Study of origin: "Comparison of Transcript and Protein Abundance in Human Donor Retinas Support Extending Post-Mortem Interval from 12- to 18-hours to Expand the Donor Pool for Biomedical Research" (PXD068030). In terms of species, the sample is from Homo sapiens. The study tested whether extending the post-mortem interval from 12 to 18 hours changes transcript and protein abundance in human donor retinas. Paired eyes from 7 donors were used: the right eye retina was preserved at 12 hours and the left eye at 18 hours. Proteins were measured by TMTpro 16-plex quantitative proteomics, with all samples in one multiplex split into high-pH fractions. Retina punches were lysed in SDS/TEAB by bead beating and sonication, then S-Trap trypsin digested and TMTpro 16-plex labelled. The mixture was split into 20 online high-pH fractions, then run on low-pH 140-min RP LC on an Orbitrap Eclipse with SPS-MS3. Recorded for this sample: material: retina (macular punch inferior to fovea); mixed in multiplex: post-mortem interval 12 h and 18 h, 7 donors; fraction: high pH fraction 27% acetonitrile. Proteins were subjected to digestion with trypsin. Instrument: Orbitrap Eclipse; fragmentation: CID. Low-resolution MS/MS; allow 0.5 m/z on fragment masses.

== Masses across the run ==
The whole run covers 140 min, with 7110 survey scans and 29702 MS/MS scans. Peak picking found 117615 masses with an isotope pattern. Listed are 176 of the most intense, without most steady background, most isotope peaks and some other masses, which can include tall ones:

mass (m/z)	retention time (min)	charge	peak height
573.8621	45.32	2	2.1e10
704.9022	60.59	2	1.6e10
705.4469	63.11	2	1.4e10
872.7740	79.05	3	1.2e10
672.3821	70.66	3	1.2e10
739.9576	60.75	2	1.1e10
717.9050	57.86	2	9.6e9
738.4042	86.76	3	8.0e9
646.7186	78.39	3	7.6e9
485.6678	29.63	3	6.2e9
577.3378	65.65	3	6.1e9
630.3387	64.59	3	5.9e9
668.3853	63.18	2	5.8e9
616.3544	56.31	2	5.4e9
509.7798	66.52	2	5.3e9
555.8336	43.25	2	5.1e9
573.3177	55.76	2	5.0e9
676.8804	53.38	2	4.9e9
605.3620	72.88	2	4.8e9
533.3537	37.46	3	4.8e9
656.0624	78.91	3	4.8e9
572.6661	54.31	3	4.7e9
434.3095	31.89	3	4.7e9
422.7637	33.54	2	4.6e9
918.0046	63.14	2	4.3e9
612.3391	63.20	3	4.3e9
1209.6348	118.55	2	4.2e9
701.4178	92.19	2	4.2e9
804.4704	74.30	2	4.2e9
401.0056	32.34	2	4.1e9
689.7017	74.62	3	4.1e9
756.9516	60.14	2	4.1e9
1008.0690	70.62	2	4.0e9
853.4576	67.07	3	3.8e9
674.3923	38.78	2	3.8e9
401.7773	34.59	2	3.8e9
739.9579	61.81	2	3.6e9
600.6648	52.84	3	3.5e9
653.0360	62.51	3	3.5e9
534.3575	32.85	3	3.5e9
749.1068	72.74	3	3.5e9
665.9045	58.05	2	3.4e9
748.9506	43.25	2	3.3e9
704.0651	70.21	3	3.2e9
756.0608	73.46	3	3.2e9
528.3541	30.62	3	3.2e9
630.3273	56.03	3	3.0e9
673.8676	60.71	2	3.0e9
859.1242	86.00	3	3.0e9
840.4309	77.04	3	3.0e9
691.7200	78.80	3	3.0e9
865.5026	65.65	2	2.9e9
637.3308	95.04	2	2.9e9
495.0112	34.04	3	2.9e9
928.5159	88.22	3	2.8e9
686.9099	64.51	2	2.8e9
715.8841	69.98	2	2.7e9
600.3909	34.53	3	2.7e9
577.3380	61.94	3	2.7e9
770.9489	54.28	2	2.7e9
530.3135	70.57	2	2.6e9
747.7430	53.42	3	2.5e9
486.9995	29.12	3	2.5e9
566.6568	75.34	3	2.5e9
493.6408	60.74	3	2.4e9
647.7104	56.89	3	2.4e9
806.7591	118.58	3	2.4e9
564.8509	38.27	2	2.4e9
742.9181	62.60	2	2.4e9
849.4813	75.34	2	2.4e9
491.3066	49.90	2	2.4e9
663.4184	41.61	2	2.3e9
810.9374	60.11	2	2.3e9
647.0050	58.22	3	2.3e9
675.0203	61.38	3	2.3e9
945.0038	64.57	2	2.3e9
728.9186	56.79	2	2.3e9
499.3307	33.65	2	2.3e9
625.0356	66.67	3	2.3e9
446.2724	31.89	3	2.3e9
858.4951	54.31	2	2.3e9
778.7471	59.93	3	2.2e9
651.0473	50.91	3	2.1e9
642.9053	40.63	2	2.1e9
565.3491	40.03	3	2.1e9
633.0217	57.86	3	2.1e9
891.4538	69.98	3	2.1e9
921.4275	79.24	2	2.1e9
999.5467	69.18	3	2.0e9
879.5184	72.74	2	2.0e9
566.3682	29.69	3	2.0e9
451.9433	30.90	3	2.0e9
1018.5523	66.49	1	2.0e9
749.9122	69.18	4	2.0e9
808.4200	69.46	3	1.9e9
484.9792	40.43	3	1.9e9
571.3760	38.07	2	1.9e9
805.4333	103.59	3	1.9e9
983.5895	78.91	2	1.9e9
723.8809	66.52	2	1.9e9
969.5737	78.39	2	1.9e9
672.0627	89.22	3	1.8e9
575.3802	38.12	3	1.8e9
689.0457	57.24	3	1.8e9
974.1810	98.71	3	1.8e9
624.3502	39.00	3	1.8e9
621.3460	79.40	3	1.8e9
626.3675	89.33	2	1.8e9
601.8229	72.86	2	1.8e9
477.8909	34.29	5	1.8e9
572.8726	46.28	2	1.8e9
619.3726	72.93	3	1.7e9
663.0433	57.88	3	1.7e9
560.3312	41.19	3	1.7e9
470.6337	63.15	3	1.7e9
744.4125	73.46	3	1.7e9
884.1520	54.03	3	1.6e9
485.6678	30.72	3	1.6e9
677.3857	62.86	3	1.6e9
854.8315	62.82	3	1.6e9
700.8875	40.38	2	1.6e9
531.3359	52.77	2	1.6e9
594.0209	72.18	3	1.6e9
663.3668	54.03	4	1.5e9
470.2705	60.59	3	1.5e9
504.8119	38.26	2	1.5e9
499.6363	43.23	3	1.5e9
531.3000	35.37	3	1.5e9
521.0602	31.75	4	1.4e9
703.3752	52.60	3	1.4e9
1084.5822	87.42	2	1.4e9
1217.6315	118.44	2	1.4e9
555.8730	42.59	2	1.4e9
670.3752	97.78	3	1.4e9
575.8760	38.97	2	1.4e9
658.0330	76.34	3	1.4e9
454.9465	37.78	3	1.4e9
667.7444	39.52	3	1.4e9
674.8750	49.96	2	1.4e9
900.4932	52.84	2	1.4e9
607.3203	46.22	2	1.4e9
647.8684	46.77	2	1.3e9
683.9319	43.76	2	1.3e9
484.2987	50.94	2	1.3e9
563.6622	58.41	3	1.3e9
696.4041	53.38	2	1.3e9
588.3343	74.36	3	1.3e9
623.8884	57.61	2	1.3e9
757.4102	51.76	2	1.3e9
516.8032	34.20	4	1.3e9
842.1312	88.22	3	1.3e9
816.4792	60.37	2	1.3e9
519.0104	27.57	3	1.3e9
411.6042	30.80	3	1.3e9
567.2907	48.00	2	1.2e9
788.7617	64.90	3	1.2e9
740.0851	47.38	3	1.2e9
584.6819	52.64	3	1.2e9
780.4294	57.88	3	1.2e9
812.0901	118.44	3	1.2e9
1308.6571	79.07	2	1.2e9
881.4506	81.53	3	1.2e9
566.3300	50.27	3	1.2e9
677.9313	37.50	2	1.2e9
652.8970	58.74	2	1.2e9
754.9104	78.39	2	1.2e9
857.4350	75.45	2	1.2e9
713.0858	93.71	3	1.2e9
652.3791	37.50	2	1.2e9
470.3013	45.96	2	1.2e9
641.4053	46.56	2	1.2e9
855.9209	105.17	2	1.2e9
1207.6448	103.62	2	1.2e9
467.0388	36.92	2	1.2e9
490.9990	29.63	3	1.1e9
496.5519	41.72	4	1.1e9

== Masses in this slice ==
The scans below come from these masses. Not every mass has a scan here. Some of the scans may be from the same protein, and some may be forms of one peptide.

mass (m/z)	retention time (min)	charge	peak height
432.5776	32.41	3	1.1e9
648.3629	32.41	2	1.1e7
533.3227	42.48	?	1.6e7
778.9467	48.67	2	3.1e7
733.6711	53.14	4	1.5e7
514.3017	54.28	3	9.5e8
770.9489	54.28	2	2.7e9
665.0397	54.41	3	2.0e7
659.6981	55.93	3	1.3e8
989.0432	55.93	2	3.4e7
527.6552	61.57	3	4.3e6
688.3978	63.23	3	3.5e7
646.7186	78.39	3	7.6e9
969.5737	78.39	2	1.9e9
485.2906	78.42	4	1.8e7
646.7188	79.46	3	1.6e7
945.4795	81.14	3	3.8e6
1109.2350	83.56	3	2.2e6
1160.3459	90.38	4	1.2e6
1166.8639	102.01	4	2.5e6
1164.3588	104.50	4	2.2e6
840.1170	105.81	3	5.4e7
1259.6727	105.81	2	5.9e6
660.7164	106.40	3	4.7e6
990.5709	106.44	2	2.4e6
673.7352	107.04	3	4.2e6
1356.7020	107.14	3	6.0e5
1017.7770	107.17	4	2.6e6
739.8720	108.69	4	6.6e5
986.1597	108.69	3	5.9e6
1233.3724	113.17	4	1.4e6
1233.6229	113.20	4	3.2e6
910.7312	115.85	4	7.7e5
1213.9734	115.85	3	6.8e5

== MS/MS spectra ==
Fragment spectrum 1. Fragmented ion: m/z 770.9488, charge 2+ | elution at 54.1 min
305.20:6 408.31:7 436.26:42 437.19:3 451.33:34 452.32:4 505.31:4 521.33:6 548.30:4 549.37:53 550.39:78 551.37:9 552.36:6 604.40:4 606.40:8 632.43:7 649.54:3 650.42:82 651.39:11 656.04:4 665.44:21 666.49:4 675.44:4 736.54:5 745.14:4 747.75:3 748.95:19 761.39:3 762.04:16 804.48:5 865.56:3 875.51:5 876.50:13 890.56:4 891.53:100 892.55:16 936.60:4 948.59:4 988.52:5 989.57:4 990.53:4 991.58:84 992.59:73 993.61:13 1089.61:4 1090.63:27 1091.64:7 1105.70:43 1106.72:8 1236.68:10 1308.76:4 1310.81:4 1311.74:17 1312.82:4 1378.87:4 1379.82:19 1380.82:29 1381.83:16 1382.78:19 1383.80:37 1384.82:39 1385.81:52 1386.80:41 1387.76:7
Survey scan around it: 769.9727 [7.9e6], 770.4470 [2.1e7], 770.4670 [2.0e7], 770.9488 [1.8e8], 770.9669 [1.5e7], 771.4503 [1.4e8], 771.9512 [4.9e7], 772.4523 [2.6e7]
Labelled peaks:
ion	m/z
y1 +K[TMTpro]	451.33
y2 +V	550.39
y3 +D	665.44
y5 +PE	891.53
y6 +T	992.59
y7 +I	1105.70
b1 +[TMTpro]-M	436.26
b2 +I	549.37
b3 +T	650.42
b5 +PE	876.50
b6 +D	991.58
b7 +V	1090.63
b3-H2O	632.43
a1	408.31
a2	521.33
precursor-H2O^2+	762.04
b1 iso1	437.19
y1 iso1	452.32
y2 iso1	551.37
b3 iso1	651.39
y3 iso1	666.49
y5 iso1	892.55
y6 iso1	993.61
b7 iso1	1091.64
y7 iso1	1106.72
Candidates, best first:
  [TMTpro]-MITPEDVK[TMTpro]: confident, 99%
Source protein: Recoverin (RCVRN, P35243)

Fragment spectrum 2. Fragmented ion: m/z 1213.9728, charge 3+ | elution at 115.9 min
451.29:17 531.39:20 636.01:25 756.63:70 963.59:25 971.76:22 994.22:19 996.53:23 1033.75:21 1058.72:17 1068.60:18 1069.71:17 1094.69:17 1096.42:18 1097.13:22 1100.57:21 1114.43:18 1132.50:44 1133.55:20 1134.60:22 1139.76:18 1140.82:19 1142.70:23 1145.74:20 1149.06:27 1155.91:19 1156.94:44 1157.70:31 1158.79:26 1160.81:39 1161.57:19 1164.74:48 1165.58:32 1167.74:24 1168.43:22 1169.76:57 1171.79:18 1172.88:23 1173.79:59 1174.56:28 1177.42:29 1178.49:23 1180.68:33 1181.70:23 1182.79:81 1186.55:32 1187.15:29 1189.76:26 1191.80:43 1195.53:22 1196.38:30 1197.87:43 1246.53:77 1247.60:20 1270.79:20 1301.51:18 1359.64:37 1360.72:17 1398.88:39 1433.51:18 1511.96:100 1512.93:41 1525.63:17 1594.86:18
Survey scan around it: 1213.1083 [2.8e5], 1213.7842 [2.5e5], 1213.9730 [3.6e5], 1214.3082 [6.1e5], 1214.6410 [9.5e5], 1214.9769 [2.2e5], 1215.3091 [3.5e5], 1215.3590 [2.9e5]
Labelled peaks:
ion	m/z
y11	1246.53
y12 +L	1359.64
b2 +[TMTpro]-II	531.39
b6	971.76
b7 +E	1100.57
b9 +GL	1270.79
b9^2+	636.01
b10 +Q	1398.88
b11 +L	1511.96
b11^2+	756.63
b17^2+	1033.75
b20^2+ +SQL	1197.87
b8-H2O	1139.76
y11 iso1	1247.60
y12 iso1	1360.72
b11 iso1	1512.93
Candidates, best first:
  [TMTpro]-IIPTLEEGLQLPSPTATSQLPLESDAVEC[Carbamidomethyl]LN: probable, 90%
Source protein: Heterogeneous nuclear ribonucleoprotein K (HNRNPK, P61978)

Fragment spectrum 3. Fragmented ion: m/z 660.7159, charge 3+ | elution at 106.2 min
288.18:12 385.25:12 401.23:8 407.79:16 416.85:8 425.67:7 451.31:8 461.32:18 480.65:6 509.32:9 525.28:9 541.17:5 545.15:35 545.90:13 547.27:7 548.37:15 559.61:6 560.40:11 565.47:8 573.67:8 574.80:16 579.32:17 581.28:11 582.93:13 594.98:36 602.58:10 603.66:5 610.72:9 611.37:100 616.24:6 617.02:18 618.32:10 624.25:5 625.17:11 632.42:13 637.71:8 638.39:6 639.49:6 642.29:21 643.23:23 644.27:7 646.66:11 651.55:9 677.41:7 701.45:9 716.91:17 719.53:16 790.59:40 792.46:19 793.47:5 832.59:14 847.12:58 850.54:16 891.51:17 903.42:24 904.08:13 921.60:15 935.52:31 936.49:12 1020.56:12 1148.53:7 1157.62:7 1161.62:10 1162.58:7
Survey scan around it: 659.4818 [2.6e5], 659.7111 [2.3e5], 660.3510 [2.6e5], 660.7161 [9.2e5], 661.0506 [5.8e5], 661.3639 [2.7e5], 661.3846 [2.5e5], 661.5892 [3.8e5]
Labelled peaks:
ion	m/z
y2 +LR	288.18
y3 +L	401.23
y4 +F	548.37
y5 +E	677.41
y6 +D	792.46
y7 +V	891.51
y8 +E	1020.56
y9 +Q	1148.53
y9^2+	574.80
b3 +[TMTpro]-SLL	618.32
b4 +T	719.53
b5 +I	832.59
b7^2+ +QE	545.15
b8^2+ +V	594.98
b10^2+ +DE	716.91
b11^2+ +F	790.59
b12^2+ +L	847.12
b13^2+ +L	903.42
b4-H2O	701.45
y6 iso1	793.47
Candidates, best first:
  [TMTpro]-SLLTIQEVDEFLLR: probable, 90%
Source protein: DNA ligase 3 (LIG3, P49916)

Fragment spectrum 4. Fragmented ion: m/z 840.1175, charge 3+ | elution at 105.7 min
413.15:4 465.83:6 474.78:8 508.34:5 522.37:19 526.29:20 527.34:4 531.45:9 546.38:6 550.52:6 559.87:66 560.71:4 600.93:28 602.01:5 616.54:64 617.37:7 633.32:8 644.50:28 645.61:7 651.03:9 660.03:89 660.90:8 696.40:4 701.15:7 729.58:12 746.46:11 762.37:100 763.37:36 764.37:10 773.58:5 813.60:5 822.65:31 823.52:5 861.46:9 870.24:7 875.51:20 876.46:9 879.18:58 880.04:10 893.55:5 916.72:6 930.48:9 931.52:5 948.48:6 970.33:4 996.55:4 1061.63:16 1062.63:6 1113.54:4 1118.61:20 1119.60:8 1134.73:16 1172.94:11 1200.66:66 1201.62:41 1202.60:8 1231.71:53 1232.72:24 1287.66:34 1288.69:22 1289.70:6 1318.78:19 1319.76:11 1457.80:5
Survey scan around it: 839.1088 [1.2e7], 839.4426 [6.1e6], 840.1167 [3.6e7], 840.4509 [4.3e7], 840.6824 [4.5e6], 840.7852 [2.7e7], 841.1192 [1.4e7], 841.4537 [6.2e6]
Labelled peaks:
ion	m/z
y6	762.37
y7 +L	875.51
y10 +PDL	1200.66
y10^2+	600.93
y11 +S	1287.66
y11^2+	644.50
y12^2+ +I	701.15
y13 +G	1457.80
y13^2+	729.58
b3 +[TMTpro]-NDV	633.32
b4 +L	746.46
b5 +D	861.46
b6 +S	948.48
b6^2+	474.78
b7 +L	1061.63
b7^2+	531.45
b8 +G	1118.61
b8^2+	559.87
b9 +I	1231.71
b9^2+	616.54
b10 +S	1318.78
b10^2+	660.03
b13^2+ +PDL	822.65
b14^2+ +L	879.18
b19^2+	1172.94
b6-H2O	930.48
b10-H2O^2+	651.03
b13-H2O^2+	813.60
y6 iso1	763.37
y7 iso1	876.46
b7 iso1	1062.63
b8 iso1	1119.60
y10 iso1	1201.62
b9 iso1	1232.72
y11 iso1	1288.69
b10 iso1	1319.76
Candidates, best first:
  [TMTpro]-NDVLDSLGISPDLLPEDFVR: confident, 99%
Source protein: SUMO-activating enzyme subunit 1 (SAE1, Q9UBE0)

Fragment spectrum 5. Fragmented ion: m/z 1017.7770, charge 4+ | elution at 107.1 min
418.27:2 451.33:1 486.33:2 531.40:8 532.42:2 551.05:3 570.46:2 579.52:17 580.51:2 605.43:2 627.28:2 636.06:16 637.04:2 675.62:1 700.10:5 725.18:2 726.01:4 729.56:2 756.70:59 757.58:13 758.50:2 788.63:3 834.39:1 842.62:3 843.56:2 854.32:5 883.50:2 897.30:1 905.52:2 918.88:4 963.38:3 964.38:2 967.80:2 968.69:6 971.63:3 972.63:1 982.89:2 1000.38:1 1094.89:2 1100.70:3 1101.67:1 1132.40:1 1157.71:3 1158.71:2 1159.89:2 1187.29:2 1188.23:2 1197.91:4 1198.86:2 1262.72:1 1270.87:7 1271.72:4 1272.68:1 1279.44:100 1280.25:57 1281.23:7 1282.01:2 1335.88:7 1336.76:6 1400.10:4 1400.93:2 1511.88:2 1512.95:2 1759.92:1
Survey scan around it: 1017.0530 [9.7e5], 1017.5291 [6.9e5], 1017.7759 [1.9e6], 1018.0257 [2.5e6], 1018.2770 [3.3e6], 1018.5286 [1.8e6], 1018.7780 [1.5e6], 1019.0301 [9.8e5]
Compared with scan 2, this peptide measures about 428.18 Da heavier. Shared peaks include scan 2's b2, b6, b7, b9, b9^2+, b11^2+ and b20^2+.
Labelled peaks:
ion	m/z
y7	963.38
y23^2+	1279.44
y24^2+ +L	1335.88
b2 +[TMTpro]-II	531.40
b4 +PT	729.56
b5 +L	842.62
b6 +E	971.63
b7 +E	1100.70
b8 +G	1157.71
b8^2+	579.52
b9 +L	1270.87
b9^2+	636.06
b11^2+ +QL	756.70
b20^2+	1197.91
b2 iso1	532.42
b5 iso1	843.56
y7 iso1	964.38
b6 iso1	972.63
b7 iso1	1101.67
b8 iso1	1158.71
b9 iso1	1271.72
Candidates, best first:
  [TMTpro]-IIPTLEEGLQLPSPTATSQLPLESDAVEC[Carbamidomethyl]LNYQH: probable, 90%
Source protein: Heterogeneous nuclear ribonucleoprotein K (HNRNPK, P61978)

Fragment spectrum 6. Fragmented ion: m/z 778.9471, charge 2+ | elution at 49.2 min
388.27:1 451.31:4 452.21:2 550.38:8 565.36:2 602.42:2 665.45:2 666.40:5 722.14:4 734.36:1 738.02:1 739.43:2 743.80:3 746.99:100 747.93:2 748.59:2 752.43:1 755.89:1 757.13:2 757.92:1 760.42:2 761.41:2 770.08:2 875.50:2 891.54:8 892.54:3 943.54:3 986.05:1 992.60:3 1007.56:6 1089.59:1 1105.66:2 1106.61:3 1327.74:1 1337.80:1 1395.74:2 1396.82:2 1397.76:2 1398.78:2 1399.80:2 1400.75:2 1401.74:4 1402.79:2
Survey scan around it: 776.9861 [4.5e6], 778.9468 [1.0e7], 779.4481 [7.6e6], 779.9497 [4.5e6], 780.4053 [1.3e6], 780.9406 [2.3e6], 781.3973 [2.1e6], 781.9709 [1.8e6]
Relative to scan 1, the neutral mass is about 16.00 Da heavier. Shared peaks include that scan's y1, y2, y3, y5, y6 and y7. Shifted by that mass: that scan's b2 to 565.36, b3 to 666.40, b5 to 892.54, b6 to 1007.56, b7 to 1106.61.
Labelled peaks:
ion	m/z
y1 +K[TMTpro]	451.31
y2 +V	550.38
y3 +D	665.45
y5 +PE	891.54
y6 +T	992.60
y7 +I	1105.66
b2 +[TMTpro]-M[Oxidation]I	565.36
b3 +T	666.40
b5 +PE	892.54
b6 +D	1007.56
b7 +V	1106.61
precursor-H2O^2+	770.08
Candidates, best first:
  [TMTpro]-M[Oxidation]ITPEDVK[TMTpro]: confident, 99%
Source protein: Recoverin (RCVRN, P35243)

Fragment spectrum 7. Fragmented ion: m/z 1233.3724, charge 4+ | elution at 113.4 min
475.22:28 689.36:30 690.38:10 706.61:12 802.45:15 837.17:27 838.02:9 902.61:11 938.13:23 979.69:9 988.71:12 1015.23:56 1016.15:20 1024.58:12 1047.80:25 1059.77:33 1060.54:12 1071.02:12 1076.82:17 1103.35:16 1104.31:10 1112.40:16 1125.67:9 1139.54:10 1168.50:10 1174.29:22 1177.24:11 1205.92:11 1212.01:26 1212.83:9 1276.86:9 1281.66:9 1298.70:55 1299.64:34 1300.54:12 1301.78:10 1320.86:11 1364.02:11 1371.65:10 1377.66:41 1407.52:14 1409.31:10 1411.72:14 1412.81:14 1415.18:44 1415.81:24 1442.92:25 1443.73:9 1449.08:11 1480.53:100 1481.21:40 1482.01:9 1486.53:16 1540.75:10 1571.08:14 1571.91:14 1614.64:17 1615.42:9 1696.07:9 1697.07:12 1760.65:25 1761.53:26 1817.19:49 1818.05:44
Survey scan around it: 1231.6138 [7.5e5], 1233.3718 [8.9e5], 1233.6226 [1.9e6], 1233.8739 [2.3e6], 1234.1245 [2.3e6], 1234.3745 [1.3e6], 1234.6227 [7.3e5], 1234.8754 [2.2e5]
Labelled peaks:
ion	m/z
y4	475.22
y6 +TI	689.36
y7 +I	802.45
y12	1298.70
y13 +L	1411.72
y13^2+	706.61
y14 +E	1540.75
y17^2+ +K[TMTpro]SY	1112.40
y20^2+ +SLE	1276.86
y22^2+ +SS	1364.02
y23^2+ +S	1407.52
y24^2+ +A	1442.92
b6	1024.58
b7 +D	1139.54
b9 +FE	1415.81
b16^2+	1059.77
b23^2+	1571.08
b24^2+ +S	1614.64
b25^2+ +Y	1696.07
b26^2+ +E	1760.65
b27^2+ +L	1817.19
y6 iso1	690.38
y12 iso1	1299.64
y13 iso1	1412.81
Candidates, best first:
  [TMTpro]-LC[Carbamidomethyl]YVALDFEQEMATAASSSSLEK[TMTpro]SYELPDGQVITIGNER: probable, 90%
Source protein: Actin, cytoplasmic 2 (ACTG1, P63261) (or a close relative)

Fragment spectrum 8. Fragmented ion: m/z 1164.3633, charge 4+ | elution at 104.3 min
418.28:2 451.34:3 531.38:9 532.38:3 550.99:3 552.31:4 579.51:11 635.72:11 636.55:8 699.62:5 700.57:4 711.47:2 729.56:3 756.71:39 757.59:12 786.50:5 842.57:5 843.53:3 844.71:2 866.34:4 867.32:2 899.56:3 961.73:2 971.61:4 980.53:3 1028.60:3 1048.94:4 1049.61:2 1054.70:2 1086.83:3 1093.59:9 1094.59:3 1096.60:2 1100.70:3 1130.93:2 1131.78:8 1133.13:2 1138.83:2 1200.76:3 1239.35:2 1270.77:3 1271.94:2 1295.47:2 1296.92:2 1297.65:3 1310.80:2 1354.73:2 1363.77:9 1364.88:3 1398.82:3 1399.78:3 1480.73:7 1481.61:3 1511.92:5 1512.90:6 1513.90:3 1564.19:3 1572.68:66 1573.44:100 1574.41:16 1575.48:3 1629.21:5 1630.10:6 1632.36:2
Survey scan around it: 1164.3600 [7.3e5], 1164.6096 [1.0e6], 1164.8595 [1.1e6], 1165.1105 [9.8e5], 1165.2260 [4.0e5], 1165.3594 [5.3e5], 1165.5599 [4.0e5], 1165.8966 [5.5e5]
Labelled peaks:
ion	m/z
y1 +K[TMTpro]	451.34
y25^2+	1572.68
b1 +[TMTpro]-I	418.28
b2 +I	531.38
b4 +PT	729.56
b5 +L	842.57
b6 +E	971.61
b7 +E	1100.70
b9 +GL	1270.77
b10 +Q	1398.82
b11 +L	1511.92
b11^2+	756.71
y7^2+ or b9^2+	635.72
b2 iso1	532.38
b5 iso1	843.53
b9 iso1	1271.94
b10 iso1	1399.78
Candidates, best first:
  [TMTpro]-IIPTLEEGLQLPSPTATSQLPLESDAVEC[Trioxidation]LNYQHYK[TMTpro]: unlikely, 30%
  something unlisted: likely, 70%
Source protein: Heterogeneous nuclear ribonucleoprotein K (HNRNPK, P61978), if the peptide is right

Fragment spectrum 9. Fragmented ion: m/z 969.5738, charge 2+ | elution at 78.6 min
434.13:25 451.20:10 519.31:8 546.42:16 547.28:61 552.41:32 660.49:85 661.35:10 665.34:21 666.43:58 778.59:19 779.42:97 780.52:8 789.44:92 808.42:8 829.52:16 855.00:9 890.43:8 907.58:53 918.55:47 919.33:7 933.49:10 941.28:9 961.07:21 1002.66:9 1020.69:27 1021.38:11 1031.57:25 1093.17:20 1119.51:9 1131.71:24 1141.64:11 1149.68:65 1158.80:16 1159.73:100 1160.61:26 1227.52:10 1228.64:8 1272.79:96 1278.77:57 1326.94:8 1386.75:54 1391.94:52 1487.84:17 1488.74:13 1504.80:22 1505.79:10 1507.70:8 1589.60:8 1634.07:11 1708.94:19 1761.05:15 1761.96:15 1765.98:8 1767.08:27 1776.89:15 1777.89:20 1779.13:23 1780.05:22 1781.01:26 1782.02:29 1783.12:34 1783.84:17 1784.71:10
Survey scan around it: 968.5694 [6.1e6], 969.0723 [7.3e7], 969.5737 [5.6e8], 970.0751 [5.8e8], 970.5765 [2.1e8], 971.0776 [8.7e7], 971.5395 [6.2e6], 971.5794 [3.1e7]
Labelled peaks:
ion	m/z
y1 +K[TMTpro]	451.20
y2 +T	552.41
y3 +N	666.43
y4 +L	779.42
y5 +Q	907.58
y6 +L	1020.69
y7 +E	1149.68
y8 +E	1278.77
y9 +L	1391.94
y10 +I	1504.80
b1 +[TMTpro]-E	434.13
b2 +I	547.28
b3 +L	660.49
b4 +E	789.44
b5 +E	918.55
b6 +L	1031.57
b7 +Q	1159.73
b8 +L	1272.79
b9 +N	1386.75
b10 +T	1487.84
y6-H2O	1002.66
b7-H2O	1141.64
a2	519.31
y7-H2O or a7	1131.71
b3 iso1	661.35
y4 iso1	780.52
b7 iso1	1160.61
b10 iso1	1488.74
y10 iso1	1505.79
Candidates, best first:
  [TMTpro]-EILEELQLNTK[TMTpro]: confident, 99%
Source protein: Recoverin (RCVRN, P35243)

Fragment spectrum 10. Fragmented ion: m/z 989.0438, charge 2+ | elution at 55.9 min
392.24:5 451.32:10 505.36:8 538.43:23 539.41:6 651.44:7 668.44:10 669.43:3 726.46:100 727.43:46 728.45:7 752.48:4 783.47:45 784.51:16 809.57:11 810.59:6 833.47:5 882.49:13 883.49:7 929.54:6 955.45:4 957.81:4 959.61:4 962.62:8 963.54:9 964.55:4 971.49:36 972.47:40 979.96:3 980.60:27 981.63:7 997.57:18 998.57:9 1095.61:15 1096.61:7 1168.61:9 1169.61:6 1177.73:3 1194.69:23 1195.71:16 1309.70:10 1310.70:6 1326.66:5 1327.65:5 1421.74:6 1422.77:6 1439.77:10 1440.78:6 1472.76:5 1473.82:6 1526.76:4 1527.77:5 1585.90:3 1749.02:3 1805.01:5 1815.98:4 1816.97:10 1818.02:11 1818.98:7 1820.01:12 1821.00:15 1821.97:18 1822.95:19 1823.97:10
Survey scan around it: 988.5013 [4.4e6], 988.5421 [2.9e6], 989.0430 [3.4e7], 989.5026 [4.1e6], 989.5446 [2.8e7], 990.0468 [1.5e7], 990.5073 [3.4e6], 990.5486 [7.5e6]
Labelled peaks:
ion	m/z
y1 +K[TMTpro]	451.32
y2 +S	538.43
y3 +I	651.44
y4 +T	752.48
y5 +G	809.57
y7 +GN	980.60
y8 +D	1095.61
y9 +V	1194.69
y10 +D	1309.70
y11 +Y	1472.76
y12 +L	1585.90
b1 +[TMTpro]-S	392.24
b2 +L	505.36
b3 +Y	668.44
b4 +D	783.47
b5 +V	882.49
b6 +D	997.57
b8 +GN	1168.61
b10 +GT	1326.66
b11 +I	1439.77
b12 +S	1526.76
y7-H2O	962.62
y7-NH3	963.54
y9-NH3	1177.73
b11-H2O	1421.74
b11-NH3	1422.77
y2 iso1	539.41
b3 iso1	669.43
b4 iso1	784.51
y5 iso1	810.59
b5 iso1	883.49
y7-NH3 iso1	964.55
y7 iso1	981.63
b6 iso1	998.57
y8 iso1	1096.61
b8 iso1	1169.61
y9 iso1	1195.71
y10 iso1	1310.70
b11 iso1	1440.78
b12 iso1	1527.77
Candidates, best first:
  [TMTpro]-SLYDVDGNGTISK[TMTpro]: confident, 99%
Source protein: Recoverin (RCVRN, P35243)

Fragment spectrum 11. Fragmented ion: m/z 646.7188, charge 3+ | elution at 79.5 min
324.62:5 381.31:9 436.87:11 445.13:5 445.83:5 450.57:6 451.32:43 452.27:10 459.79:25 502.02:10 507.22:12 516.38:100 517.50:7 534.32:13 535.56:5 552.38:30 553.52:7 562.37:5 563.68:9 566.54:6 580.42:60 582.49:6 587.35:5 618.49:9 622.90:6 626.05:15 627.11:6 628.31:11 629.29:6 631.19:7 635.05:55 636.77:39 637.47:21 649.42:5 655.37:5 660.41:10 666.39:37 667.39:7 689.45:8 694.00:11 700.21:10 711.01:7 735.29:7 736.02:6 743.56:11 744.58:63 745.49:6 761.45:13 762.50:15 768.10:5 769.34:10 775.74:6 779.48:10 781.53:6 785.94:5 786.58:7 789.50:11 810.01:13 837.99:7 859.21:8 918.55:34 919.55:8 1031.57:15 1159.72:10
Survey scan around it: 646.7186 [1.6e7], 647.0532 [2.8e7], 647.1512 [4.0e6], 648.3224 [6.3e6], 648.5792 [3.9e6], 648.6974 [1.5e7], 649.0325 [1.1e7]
The same neutral mass as scan 9, at another charge. The peaks in common include scan 9's b4, b5, b6, b7, y1, y2, y3 and y4.
Labelled peaks:
ion	m/z
y1 +K[TMTpro]	451.32
y2 +T	552.38
y3 +N	666.39
y4 +L	779.48
b3 +[TMTpro]-EIL	660.41
b4 +E	789.50
b5 +E	918.55
b5^2+	459.79
b6 +L	1031.57
b6^2+	516.38
b7 +Q	1159.72
b7^2+	580.42
b8^2+ +L	636.77
b9^2+ +N	694.00
b10^2+ +T	744.58
y2-H2O	534.32
y3-NH3	649.42
y4-NH3	762.50
y6-H2O^2+	502.02
b6-H2O^2+	507.22
y4-H2O or a4	761.45
y1 iso1	452.27
y2 iso1	553.52
y3 iso1	667.39
b5 iso1	919.55
Candidates, best first:
  [TMTpro]-EILEELQLNTK[TMTpro]: confident, 99%
Source protein: Recoverin (RCVRN, P35243)

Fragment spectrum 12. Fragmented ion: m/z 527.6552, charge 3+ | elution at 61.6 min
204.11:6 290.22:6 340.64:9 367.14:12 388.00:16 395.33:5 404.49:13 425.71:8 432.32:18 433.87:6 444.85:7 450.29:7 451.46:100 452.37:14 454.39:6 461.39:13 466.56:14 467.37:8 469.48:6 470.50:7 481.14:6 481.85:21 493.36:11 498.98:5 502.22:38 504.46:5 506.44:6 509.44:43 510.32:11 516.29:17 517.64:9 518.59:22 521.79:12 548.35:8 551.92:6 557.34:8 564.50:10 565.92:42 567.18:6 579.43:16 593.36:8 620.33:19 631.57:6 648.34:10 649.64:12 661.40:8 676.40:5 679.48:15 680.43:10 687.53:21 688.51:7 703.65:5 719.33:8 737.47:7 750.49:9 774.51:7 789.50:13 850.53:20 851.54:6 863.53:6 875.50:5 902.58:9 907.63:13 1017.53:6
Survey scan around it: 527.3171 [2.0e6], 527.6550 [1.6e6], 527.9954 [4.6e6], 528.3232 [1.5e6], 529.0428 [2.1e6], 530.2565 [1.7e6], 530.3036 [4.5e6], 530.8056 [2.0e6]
Labelled peaks:
ion	m/z
y1 +K[TMTpro]	451.46
y2 +I	564.50
y3 +D	679.48
y4^2+ +Q	404.49
y6^2+ +NL	517.64
b4	774.51
b4^2+	388.00
b5 +Q	902.58
b6 +D	1017.53
b6^2+	509.44
b7^2+ +I	565.92
precursor-H2O^3+	521.79
y1 iso1	452.37
Candidates, best first:
  [TMTpro]-EINLQDIK[TMTpro]: confident, 99%
Source protein: Exocyst complex component 4 (EXOC4, Q96A65)

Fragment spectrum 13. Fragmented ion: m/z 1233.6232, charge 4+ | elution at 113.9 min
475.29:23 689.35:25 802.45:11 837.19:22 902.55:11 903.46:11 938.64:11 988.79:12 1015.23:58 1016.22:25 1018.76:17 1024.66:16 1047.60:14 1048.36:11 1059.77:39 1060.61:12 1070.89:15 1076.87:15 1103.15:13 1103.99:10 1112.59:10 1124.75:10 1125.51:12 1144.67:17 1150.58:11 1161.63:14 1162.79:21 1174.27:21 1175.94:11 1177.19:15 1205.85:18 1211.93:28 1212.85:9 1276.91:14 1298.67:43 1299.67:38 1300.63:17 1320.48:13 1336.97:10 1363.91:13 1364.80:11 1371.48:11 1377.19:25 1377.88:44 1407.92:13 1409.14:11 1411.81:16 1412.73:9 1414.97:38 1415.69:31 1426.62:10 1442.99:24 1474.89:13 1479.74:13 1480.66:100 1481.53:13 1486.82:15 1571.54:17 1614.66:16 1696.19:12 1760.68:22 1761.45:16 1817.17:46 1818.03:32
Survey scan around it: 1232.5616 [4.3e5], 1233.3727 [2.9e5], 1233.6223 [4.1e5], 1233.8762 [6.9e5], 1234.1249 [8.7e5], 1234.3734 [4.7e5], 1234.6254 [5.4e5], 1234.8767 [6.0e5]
Labelled peaks:
ion	m/z
y4	475.29
y6 +TI	689.35
y7 +I	802.45
y12	1298.67
y13 +L	1411.81
y20^2+	1276.91
y21^2+ +S	1320.48
y22^2+ +S	1363.91
y24^2+ +AS	1442.99
b6	1024.66
b9 +DFE	1415.69
b16^2+	1059.77
b24^2+	1614.66
b25^2+ +Y	1696.19
b26^2+ +E	1760.68
b27^2+ +L	1817.17
y12 iso1	1299.67
y13 iso1	1412.73
Candidates, best first:
  [TMTpro]-LC[Carbamidomethyl]YVALDFEQEMATAASSSSLEK[TMTpro]SYELPDGQVITIGNER at M+1: probable, 85%
  something unlisted: unlikely, 15%
Source protein: Actin, cytoplasmic 2 (ACTG1, P63261) (or a close relative)

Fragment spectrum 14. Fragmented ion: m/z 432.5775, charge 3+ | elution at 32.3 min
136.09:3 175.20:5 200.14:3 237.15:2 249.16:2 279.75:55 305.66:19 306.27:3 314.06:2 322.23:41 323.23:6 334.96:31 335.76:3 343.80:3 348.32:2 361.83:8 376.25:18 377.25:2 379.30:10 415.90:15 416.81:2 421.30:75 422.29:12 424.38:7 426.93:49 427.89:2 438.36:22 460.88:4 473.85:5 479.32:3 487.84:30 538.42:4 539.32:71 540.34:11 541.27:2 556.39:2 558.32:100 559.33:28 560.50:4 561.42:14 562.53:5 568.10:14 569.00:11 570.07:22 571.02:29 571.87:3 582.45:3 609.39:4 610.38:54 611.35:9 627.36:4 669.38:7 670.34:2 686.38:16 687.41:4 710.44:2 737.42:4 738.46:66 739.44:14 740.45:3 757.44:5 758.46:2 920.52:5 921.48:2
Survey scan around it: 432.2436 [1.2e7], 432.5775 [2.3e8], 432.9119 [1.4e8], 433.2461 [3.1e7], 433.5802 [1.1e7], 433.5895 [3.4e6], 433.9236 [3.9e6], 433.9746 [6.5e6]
Labelled peaks:
ion	m/z
y1 +R	175.20
y2 +F	322.23
y3 +V	421.30
y4 +H	558.32
y4^2+	279.75
y5 +Q	686.38
y5^2+	343.80
y6 +A	757.44
y6^2+	379.30
y7 +Y	920.52
y7^2+	460.88
b1 +[TMTpro]-A	376.25
b2 +Y	539.32
b3 +A	610.38
b3^2+	305.66
b4 +Q	738.46
b5^2+ +H	438.36
b6^2+ +V	487.84
b7^2+ +F	561.42
y5-NH3	669.38
a1	348.32
a3	582.45
precursor-H2O^3+	426.93
immonium Y	136.09
b1 iso1	377.25
y3 iso1	422.29
b2 iso1	540.34
y4 iso1	559.33
b3 iso1	611.35
y5-NH3 iso1	670.34
y5 iso1	687.41
b4 iso1	739.44
y6 iso1	758.46
y7 iso1	921.48
Candidates, best first:
  [TMTpro]-AYAQHVFR: confident, 99%
Source protein: Recoverin (RCVRN, P35243)

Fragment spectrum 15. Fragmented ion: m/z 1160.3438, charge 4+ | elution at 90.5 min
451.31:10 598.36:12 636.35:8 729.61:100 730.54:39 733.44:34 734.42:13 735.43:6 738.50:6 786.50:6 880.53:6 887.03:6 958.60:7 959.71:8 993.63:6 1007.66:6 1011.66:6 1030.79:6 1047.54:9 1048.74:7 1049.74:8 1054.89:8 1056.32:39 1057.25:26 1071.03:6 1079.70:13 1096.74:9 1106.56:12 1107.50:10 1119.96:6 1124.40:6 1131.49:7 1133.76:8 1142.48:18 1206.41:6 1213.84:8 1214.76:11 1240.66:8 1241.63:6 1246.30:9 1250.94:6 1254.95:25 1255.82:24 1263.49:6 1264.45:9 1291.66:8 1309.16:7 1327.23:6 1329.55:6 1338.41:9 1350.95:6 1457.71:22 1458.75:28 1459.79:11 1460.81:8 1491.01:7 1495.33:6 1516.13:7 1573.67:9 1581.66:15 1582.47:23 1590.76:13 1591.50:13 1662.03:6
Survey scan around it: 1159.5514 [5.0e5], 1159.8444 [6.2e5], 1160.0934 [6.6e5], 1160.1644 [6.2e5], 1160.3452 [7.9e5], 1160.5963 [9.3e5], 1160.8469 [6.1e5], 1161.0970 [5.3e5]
Labelled peaks:
ion	m/z
y1 +K[TMTpro]	451.31
y2 +F	598.36
y10	1457.71
y10^2+	729.61
y15^2+	1007.66
y16^2+ +P	1056.32
y19^2+ +N[Deamidated]TV	1213.84
y21^2+ +IN	1327.23
b4	733.44
b6 +PQ	958.60
b10	1240.66
b19^2+	1049.74
b20^2+ +N	1106.56
b22^2+ +N[Deamidated]T	1214.76
b23^2+ +V	1264.45
b27^2+	1491.01
b29^2+ +SI	1590.76
y6-H2O	1011.66
y28-H2O^2+	1662.03
b4 iso1	734.42
b10 iso1	1241.63
Candidates, best first:
  [TMTpro]-ELSVPQGPGAGAESTGEIINN[Deamidated]TVPLENSIPGNC[Carbamidomethyl]C[Carbamidomethyl]SALFK[TMTpro] at M+1: possible, 40%
  [TMTpro]-ELSVPQGPGAGAESTGEIINNTVPLENSIPGNC[Carbamidomethyl]C[Carbamidomethyl]SALFK[TMTpro] at M+2: unlikely, 20%
  [TMTpro]-ELSVPQGPGAGAESTGEIINNTVPLEN[Deamidated]SIPGNC[Carbamidomethyl]C[Carbamidomethyl]SALFK[TMTpro] at M+1: unlikely, 10%
  [TMTpro]-ELSVPQGPGAGAESTGEIIN[Deamidated]NTVPLENSIPGNC[Carbamidomethyl]C[Carbamidomethyl]SALFK[TMTpro] at M+1: unlikely, 10%
  something unlisted: unlikely, 20%
The 1 Da shift has two readings: isotope or deamidation.
Source protein: Signal transducer and activator of transcription 6 (STAT6, P42226), if the peptide is right

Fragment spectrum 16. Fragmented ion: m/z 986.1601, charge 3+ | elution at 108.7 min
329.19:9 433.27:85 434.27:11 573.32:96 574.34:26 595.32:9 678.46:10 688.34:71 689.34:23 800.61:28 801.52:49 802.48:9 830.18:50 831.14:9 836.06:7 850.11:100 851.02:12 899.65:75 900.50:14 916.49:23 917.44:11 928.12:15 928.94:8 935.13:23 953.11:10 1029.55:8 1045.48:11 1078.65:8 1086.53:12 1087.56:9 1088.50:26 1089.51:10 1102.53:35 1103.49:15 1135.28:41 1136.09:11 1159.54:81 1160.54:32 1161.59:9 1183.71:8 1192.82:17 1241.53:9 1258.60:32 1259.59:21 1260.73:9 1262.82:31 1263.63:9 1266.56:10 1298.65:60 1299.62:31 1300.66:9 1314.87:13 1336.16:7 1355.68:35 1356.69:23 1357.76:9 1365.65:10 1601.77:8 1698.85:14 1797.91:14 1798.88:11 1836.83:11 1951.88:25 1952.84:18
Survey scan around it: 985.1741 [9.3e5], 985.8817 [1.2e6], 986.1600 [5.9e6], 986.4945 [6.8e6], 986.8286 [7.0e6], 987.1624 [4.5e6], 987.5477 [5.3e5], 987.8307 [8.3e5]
Labelled peaks:
ion	m/z
y3 +GPR	329.19
y5 +PF	573.32
y6 +D	688.34
y8 +DL	916.49
y9 +E	1045.48
y10 +G	1102.53
y11 +G	1159.54
y12 +V	1258.60
y15 +PFV	1601.77
y16^2+ +G	830.18
y18^2+ +PL	935.13
y23^2+	1262.82
b1 +[TMTpro]-Q	433.27
b6	1088.50
b8 +PL	1298.65
b9 +G	1355.68
b9^2+	678.46
b12 +PFV	1698.85
b12^2+	850.11
b13 +V	1797.91
b13^2+	899.65
b14^2+ +G	928.12
b17^2+ +GED	1078.65
b18^2+ +L	1135.28
b19^2+ +D	1192.82
b21^2+ +PF	1314.87
b19-H2O^2+	1183.71
y7 or y15^2+	801.52
b20^2+ or y12-NH3	1241.53
b1 iso1	434.27
y5 iso1	574.34
y6 iso1	689.34
y8 iso1	917.44
b6 iso1	1089.51
y10 iso1	1103.49
y11 iso1	1160.54
y12 iso1	1259.59
b8 iso1	1299.62
b9 iso1	1356.69
b13 iso1	1798.88
Candidates, best first:
  [TMTpro]-QPPWC[Carbamidomethyl]DPLGPFVVGGEDLDPFGPR: confident, 99%
Source protein: Proteasome inhibitor PI31 subunit (PSMF1, Q92530)

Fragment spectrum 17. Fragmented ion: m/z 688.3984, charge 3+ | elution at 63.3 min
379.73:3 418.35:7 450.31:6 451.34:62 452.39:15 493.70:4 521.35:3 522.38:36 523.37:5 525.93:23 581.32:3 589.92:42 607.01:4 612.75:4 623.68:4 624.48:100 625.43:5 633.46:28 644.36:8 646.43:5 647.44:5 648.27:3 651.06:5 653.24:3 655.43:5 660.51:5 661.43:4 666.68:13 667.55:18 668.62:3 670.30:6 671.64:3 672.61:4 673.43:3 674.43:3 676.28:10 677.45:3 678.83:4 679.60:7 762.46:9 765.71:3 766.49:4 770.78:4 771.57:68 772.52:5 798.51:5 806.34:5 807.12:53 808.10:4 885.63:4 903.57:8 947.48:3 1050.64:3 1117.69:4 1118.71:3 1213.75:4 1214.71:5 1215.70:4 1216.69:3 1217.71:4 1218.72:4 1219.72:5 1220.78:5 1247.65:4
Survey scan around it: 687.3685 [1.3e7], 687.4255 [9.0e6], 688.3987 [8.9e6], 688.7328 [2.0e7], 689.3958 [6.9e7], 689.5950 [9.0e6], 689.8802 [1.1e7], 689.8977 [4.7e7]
Labelled peaks:
ion	m/z
y1 +K[TMTpro]	451.34
y2 +A	522.38
y4 +IY	798.51
b1 +[TMTpro]-I	418.35
b3 +TQ	647.44
b5 +QQ	903.57
b6 +F	1050.64
b6^2+	525.93
b7^2+ +Q	589.92
b8^2+ +S	633.46
b10^2+ +IY	771.57
b11^2+ +A	807.12
y3-H2O	667.55
b8-H2O	1247.65
b8-H2O^2+	624.48
b10-H2O^2+	762.46
y1 iso1	452.39
y2 iso1	523.37
b3 iso1	648.27
y3-H2O iso1	668.62
Candidates, best first:
  [TMTpro]-ITQQQFQSIYAK[TMTpro]: confident, 99%
Source protein: Recoverin (RCVRN, P35243)

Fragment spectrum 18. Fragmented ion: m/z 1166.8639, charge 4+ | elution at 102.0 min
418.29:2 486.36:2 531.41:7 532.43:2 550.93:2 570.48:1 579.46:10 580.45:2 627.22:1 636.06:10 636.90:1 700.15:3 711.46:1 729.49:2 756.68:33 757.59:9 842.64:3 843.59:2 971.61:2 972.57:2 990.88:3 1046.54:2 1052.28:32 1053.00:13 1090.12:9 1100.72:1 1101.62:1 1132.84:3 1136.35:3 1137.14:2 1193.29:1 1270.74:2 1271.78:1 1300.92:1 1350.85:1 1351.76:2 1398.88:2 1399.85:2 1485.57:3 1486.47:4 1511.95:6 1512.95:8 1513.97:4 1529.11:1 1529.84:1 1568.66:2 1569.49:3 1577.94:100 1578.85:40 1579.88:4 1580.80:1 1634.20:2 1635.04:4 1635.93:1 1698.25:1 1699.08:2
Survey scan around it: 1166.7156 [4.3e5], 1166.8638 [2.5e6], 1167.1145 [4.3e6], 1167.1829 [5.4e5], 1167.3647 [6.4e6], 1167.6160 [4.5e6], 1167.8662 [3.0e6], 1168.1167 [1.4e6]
Relative to scan 5, the neutral mass is about 596.35 Da heavier. The peaks in common include that scan's b2, b4, b5, b6 and b11^2+. Moved by the same mass, divided by the ion's charge: that scan's y24^2+ to 1634.20 (y26^2+ here).
Labelled peaks:
ion	m/z
y16^2+	1136.35
y23^2+	1485.57
y23^3+	990.88
y25^3+ +PS	1052.28
y26^2+ +L	1634.20
b2 +[TMTpro]-II	531.41
b4 +PT	729.49
b5 +L	842.64
b6 +E	971.61
b10	1398.88
b10^2+	700.15
b11 +L	1511.95
b11^2+	756.68
y6^2+ or b8^2+	579.46
y7^2+ or b9^2+	636.06
b2 iso1	532.43
b5 iso1	843.59
b10 iso1	1399.85
Candidates, best first:
  [TMTpro]-IIPTLEEGLQLPSPTATSQLPLESDAVEC[Carbamidomethyl]LN[Deamidated]YQHYK[TMTpro]: possible, 55%
  [TMTpro]-IIPTLEEGLQLPSPTATSQLPLESDAVEC[Carbamidomethyl]LNYQ[Deamidated]HYK[TMTpro]: unlikely, 15%
  [TMTpro]-IIPTLEEGLQLPSPTATSQ[Deamidated]LPLESDAVEC[Carbamidomethyl]LNYQHYK[TMTpro]: unlikely, 10%
  something unlisted: unlikely, 20%
These differ only in where the modification sits.
Source protein: Heterogeneous nuclear ribonucleoprotein K (HNRNPK, P61978), if the peptide is right

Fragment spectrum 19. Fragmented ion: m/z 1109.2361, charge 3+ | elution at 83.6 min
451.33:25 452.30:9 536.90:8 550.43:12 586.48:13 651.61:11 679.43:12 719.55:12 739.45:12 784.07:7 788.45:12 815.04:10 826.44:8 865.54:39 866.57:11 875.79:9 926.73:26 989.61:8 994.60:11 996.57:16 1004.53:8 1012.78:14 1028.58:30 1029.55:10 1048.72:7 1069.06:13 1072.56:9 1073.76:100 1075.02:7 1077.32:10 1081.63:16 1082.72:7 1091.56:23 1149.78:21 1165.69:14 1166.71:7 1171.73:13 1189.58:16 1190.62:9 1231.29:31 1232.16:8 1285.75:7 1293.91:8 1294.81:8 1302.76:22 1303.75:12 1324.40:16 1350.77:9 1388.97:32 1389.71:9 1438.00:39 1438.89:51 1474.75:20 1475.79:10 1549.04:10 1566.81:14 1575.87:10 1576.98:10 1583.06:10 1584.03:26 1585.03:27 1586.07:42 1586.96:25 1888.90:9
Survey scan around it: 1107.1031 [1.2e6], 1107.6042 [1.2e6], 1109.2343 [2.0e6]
Labelled peaks:
ion	m/z
y1 +K[TMTpro]	451.33
y2 +V	550.43
y3 +E	679.43
y4 +W	865.54
y5 +Y	1028.58
y6 +H	1165.69
y7 +Q	1293.91
y8 +G	1350.77
y9^2+ +S	719.55
y10 +E	1566.81
y10^2+	784.07
y12^2+ +AI	875.79
y13^2+ +T	926.73
y15^2+ +GD	1012.78
y16^2+ +L	1069.06
y23^2+	1438.00
b4	739.45
b5 +S	826.44
b6 +Y	989.61
b8 +TV	1189.58
b9 +L	1302.76
b11 +GD	1474.75
b12 +T	1575.87
b12^2+	788.45
b15 +AIE	1888.90
b19^2+	1149.78
b20^2+ +Y	1231.29
b21^2+ +W	1324.40
b22^2+ +E	1388.97
b13-H2O^2+	815.04
y4 iso1	866.57
y5 iso1	1029.55
y6 iso1	1166.71
b8 iso1	1190.62
b9 iso1	1303.75
b11 iso1	1475.79
b12 iso1	1576.98
Candidates, best first:
  [TMTpro]-FTGESYTVLGDTAIESGQHYWEVK[TMTpro]: confident, 99%
Source protein: FSD1-like protein (FSD1L, Q9BXM9)

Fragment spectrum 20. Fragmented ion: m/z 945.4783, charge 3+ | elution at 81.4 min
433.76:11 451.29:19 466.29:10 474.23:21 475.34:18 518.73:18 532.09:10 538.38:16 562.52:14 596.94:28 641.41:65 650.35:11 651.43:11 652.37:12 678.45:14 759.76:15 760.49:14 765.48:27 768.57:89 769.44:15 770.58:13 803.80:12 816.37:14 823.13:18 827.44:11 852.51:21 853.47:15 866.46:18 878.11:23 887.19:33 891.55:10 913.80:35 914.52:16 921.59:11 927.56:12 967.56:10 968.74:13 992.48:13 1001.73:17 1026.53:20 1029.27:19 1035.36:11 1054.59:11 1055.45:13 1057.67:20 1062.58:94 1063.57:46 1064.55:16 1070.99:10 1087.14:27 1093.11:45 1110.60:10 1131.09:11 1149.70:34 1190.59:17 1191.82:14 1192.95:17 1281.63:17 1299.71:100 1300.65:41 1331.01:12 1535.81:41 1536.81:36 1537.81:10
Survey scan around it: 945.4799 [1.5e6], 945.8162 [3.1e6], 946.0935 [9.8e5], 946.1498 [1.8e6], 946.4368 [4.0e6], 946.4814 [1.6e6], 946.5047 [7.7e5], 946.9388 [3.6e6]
Labelled peaks:
ion	m/z
y5	678.45
y7 +SS	852.51
y9 +PL	1062.58
y9^2+	532.09
y10 +Q	1190.59
y13 +PFT	1535.81
y13^2+	768.57
b3 +[TMTpro]-MSE	652.37
b5 +IT	866.46
b6 +T	967.56
b7 +S	1054.59
b10 +SSA	1299.71
b13^2+ +PFT	823.13
b14^2+ +Q	887.19
b22^2+	1331.01
b10-H2O	1281.63
b14-H2O^2+	878.11
y6 or b4	765.48
y9 iso1	1063.57
b10 iso1	1300.65
y13 iso1	1536.81
Candidates, best first:
  [TMTpro]-MSEITTSSSAPFTQPLSSNEIFR: confident, 99%
Source protein: DNA-directed RNA polymerase III subunit RPC3 (POLR3C, Q9BUI4)

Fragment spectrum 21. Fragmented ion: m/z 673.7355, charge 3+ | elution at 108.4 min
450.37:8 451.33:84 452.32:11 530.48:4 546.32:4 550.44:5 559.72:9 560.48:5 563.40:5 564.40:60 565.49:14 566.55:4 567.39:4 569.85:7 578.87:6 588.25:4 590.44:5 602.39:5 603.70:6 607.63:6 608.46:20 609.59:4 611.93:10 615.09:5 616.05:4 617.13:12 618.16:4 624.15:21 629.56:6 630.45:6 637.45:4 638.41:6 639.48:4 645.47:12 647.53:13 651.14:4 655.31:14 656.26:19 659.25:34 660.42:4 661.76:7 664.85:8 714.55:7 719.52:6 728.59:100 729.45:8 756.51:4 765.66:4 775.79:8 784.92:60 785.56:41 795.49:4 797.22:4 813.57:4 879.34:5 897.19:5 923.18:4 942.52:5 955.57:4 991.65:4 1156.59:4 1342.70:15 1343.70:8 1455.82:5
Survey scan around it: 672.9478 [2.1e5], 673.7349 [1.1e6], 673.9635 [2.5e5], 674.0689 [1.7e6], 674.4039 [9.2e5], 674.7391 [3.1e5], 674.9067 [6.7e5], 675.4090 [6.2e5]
Labelled peaks:
ion	m/z
y1 +K[TMTpro]	451.33
y2 +L	564.40
y12^2+	797.22
y14^2+ +SI	897.19
b8	813.57
b9 +E	942.52
b11 +TI	1156.59
b11^2+	578.87
b13 +GE	1342.70
b14 +I	1455.82
b14^2+	728.59
b15^2+ +L	784.92
b6-H2O	567.39
b8-H2O	795.49
b15-H2O^2+	775.79
y1 iso1	452.32
y2 iso1	565.49
b13 iso1	1343.70
Candidates, best first:
  ILSISADIETIGEILK[TMTpro]: confident, 99%
Source protein: Heterogeneous nuclear ribonucleoprotein K (HNRNPK, P61978)

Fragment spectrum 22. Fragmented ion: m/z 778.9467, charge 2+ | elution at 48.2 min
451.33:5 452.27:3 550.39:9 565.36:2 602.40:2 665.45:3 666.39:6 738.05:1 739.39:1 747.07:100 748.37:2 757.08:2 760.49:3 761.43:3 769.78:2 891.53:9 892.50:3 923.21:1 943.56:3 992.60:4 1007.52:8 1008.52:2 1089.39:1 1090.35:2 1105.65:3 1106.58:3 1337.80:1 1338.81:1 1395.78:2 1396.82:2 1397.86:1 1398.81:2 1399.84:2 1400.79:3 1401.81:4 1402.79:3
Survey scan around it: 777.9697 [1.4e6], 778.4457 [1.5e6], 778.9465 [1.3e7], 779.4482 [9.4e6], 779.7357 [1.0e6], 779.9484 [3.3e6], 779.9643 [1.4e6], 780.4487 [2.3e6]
The same precursor as scan 6. Recurring here: scan 6's b6, b7, y1, y2, y3, y5, y6 and y7.
Labelled peaks:
ion	m/z
y1 +K[TMTpro]	451.33
y2 +V	550.39
y3 +D	665.45
y5 +PE	891.53
y6 +T	992.60
y7 +I	1105.65
b1 +[TMTpro]-M[Oxidation]	452.27
b2 +I	565.36
b3 +T	666.39
b5 +PE	892.50
b6 +D	1007.52
b7 +V	1106.58
b6 iso1	1008.52
Candidates, best first:
  [TMTpro]-M[Oxidation]ITPEDVK[TMTpro]: confident, 99%
Source protein: Recoverin (RCVRN, P35243)

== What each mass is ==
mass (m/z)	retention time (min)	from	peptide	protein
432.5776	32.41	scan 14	[TMTpro]-AYAQHVFR	RCVRN
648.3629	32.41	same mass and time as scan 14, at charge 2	[TMTpro]-AYAQHVFR	RCVRN
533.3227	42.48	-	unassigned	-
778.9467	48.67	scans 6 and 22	[TMTpro]-M[Oxidation]ITPEDVK[TMTpro]	RCVRN
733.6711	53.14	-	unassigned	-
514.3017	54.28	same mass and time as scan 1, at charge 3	[TMTpro]-MITPEDVK[TMTpro]	RCVRN
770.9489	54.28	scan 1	[TMTpro]-MITPEDVK[TMTpro]	RCVRN
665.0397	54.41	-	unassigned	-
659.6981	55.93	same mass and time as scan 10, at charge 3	[TMTpro]-SLYDVDGNGTISK[TMTpro]	RCVRN
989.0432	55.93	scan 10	[TMTpro]-SLYDVDGNGTISK[TMTpro]	RCVRN
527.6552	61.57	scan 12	[TMTpro]-EINLQDIK[TMTpro]	EXOC4
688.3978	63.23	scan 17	[TMTpro]-ITQQQFQSIYAK[TMTpro]	RCVRN
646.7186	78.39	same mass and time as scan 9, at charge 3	[TMTpro]-EILEELQLNTK[TMTpro]	RCVRN
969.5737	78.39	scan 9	[TMTpro]-EILEELQLNTK[TMTpro]	RCVRN
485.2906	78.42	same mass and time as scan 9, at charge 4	[TMTpro]-EILEELQLNTK[TMTpro]	RCVRN
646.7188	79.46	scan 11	[TMTpro]-EILEELQLNTK[TMTpro]	RCVRN
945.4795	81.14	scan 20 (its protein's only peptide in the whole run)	[TMTpro]-MSEITTSSSAPFTQPLSSNEIFR	POLR3C (rests on one peptide)
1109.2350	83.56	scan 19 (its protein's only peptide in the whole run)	[TMTpro]-FTGESYTVLGDTAIESGQHYWEVK[TMTpro]	FSD1L (rests on one peptide)
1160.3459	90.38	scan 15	[TMTpro]-ELSVPQGPGAGAESTGEIINN[Deamidated]TVPLENSIPGNC[Carbamidomethyl]C[Carbamidomethyl]SALFK[TMTpro] at M+1 (only a guess)	STAT6, if the peptide is right
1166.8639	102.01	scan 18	[TMTpro]-IIPTLEEGLQLPSPTATSQLPLESDAVEC[Carbamidomethyl]LN[Deamidated]YQHYK[TMTpro] (uncertain)	HNRNPK, if the peptide is right
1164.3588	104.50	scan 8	[TMTpro]-IIPTLEEGLQLPSPTATSQLPLESDAVEC[Trioxidation]LNYQHYK[TMTpro] (only a guess)	HNRNPK, if the peptide is right
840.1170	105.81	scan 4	[TMTpro]-NDVLDSLGISPDLLPEDFVR	SAE1
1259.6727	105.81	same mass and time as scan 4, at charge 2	[TMTpro]-NDVLDSLGISPDLLPEDFVR	SAE1
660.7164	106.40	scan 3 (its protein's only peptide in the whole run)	[TMTpro]-SLLTIQEVDEFLLR	LIG3 (rests on one peptide)
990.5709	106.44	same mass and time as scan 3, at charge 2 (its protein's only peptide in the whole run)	[TMTpro]-SLLTIQEVDEFLLR	LIG3 (rests on one peptide)
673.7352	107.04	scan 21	ILSISADIETIGEILK[TMTpro]	HNRNPK
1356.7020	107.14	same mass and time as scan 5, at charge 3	[TMTpro]-IIPTLEEGLQLPSPTATSQLPLESDAVEC[Carbamidomethyl]LNYQH	HNRNPK
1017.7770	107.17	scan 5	[TMTpro]-IIPTLEEGLQLPSPTATSQLPLESDAVEC[Carbamidomethyl]LNYQH	HNRNPK
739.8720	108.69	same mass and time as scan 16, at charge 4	[TMTpro]-QPPWC[Carbamidomethyl]DPLGPFVVGGEDLDPFGPR	PSMF1
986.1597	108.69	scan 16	[TMTpro]-QPPWC[Carbamidomethyl]DPLGPFVVGGEDLDPFGPR	PSMF1
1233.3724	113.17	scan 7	[TMTpro]-LC[Carbamidomethyl]YVALDFEQEMATAASSSSLEK[TMTpro]SYELPDGQVITIGNER	ACTG1 (or a close relative)
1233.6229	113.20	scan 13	[TMTpro]-LC[Carbamidomethyl]YVALDFEQEMATAASSSSLEK[TMTpro]SYELPDGQVITIGNER at M+1	ACTG1 (or a close relative)
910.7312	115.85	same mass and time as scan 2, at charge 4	[TMTpro]-IIPTLEEGLQLPSPTATSQLPLESDAVEC[Carbamidomethyl]LN	HNRNPK
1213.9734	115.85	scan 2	[TMTpro]-IIPTLEEGLQLPSPTATSQLPLESDAVEC[Carbamidomethyl]LN	HNRNPK

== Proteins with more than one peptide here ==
- Scans 1, 6, 9, 10, 11, 14, 17 and 22: 5 peptides of Recoverin (RCVRN, P35243). These scans cover residues 12-22, 44-55, 64-71, 107-119 and 132-139 of its 200 residues.
- Scans 2, 5 and 21: 3 peptides of Heterogeneous nuclear ribonucleoprotein K (HNRNPK, P61978). These scans cover residues 87-102 and 104-137 of its 463 residues. Scans 8 and 18 may belong here too.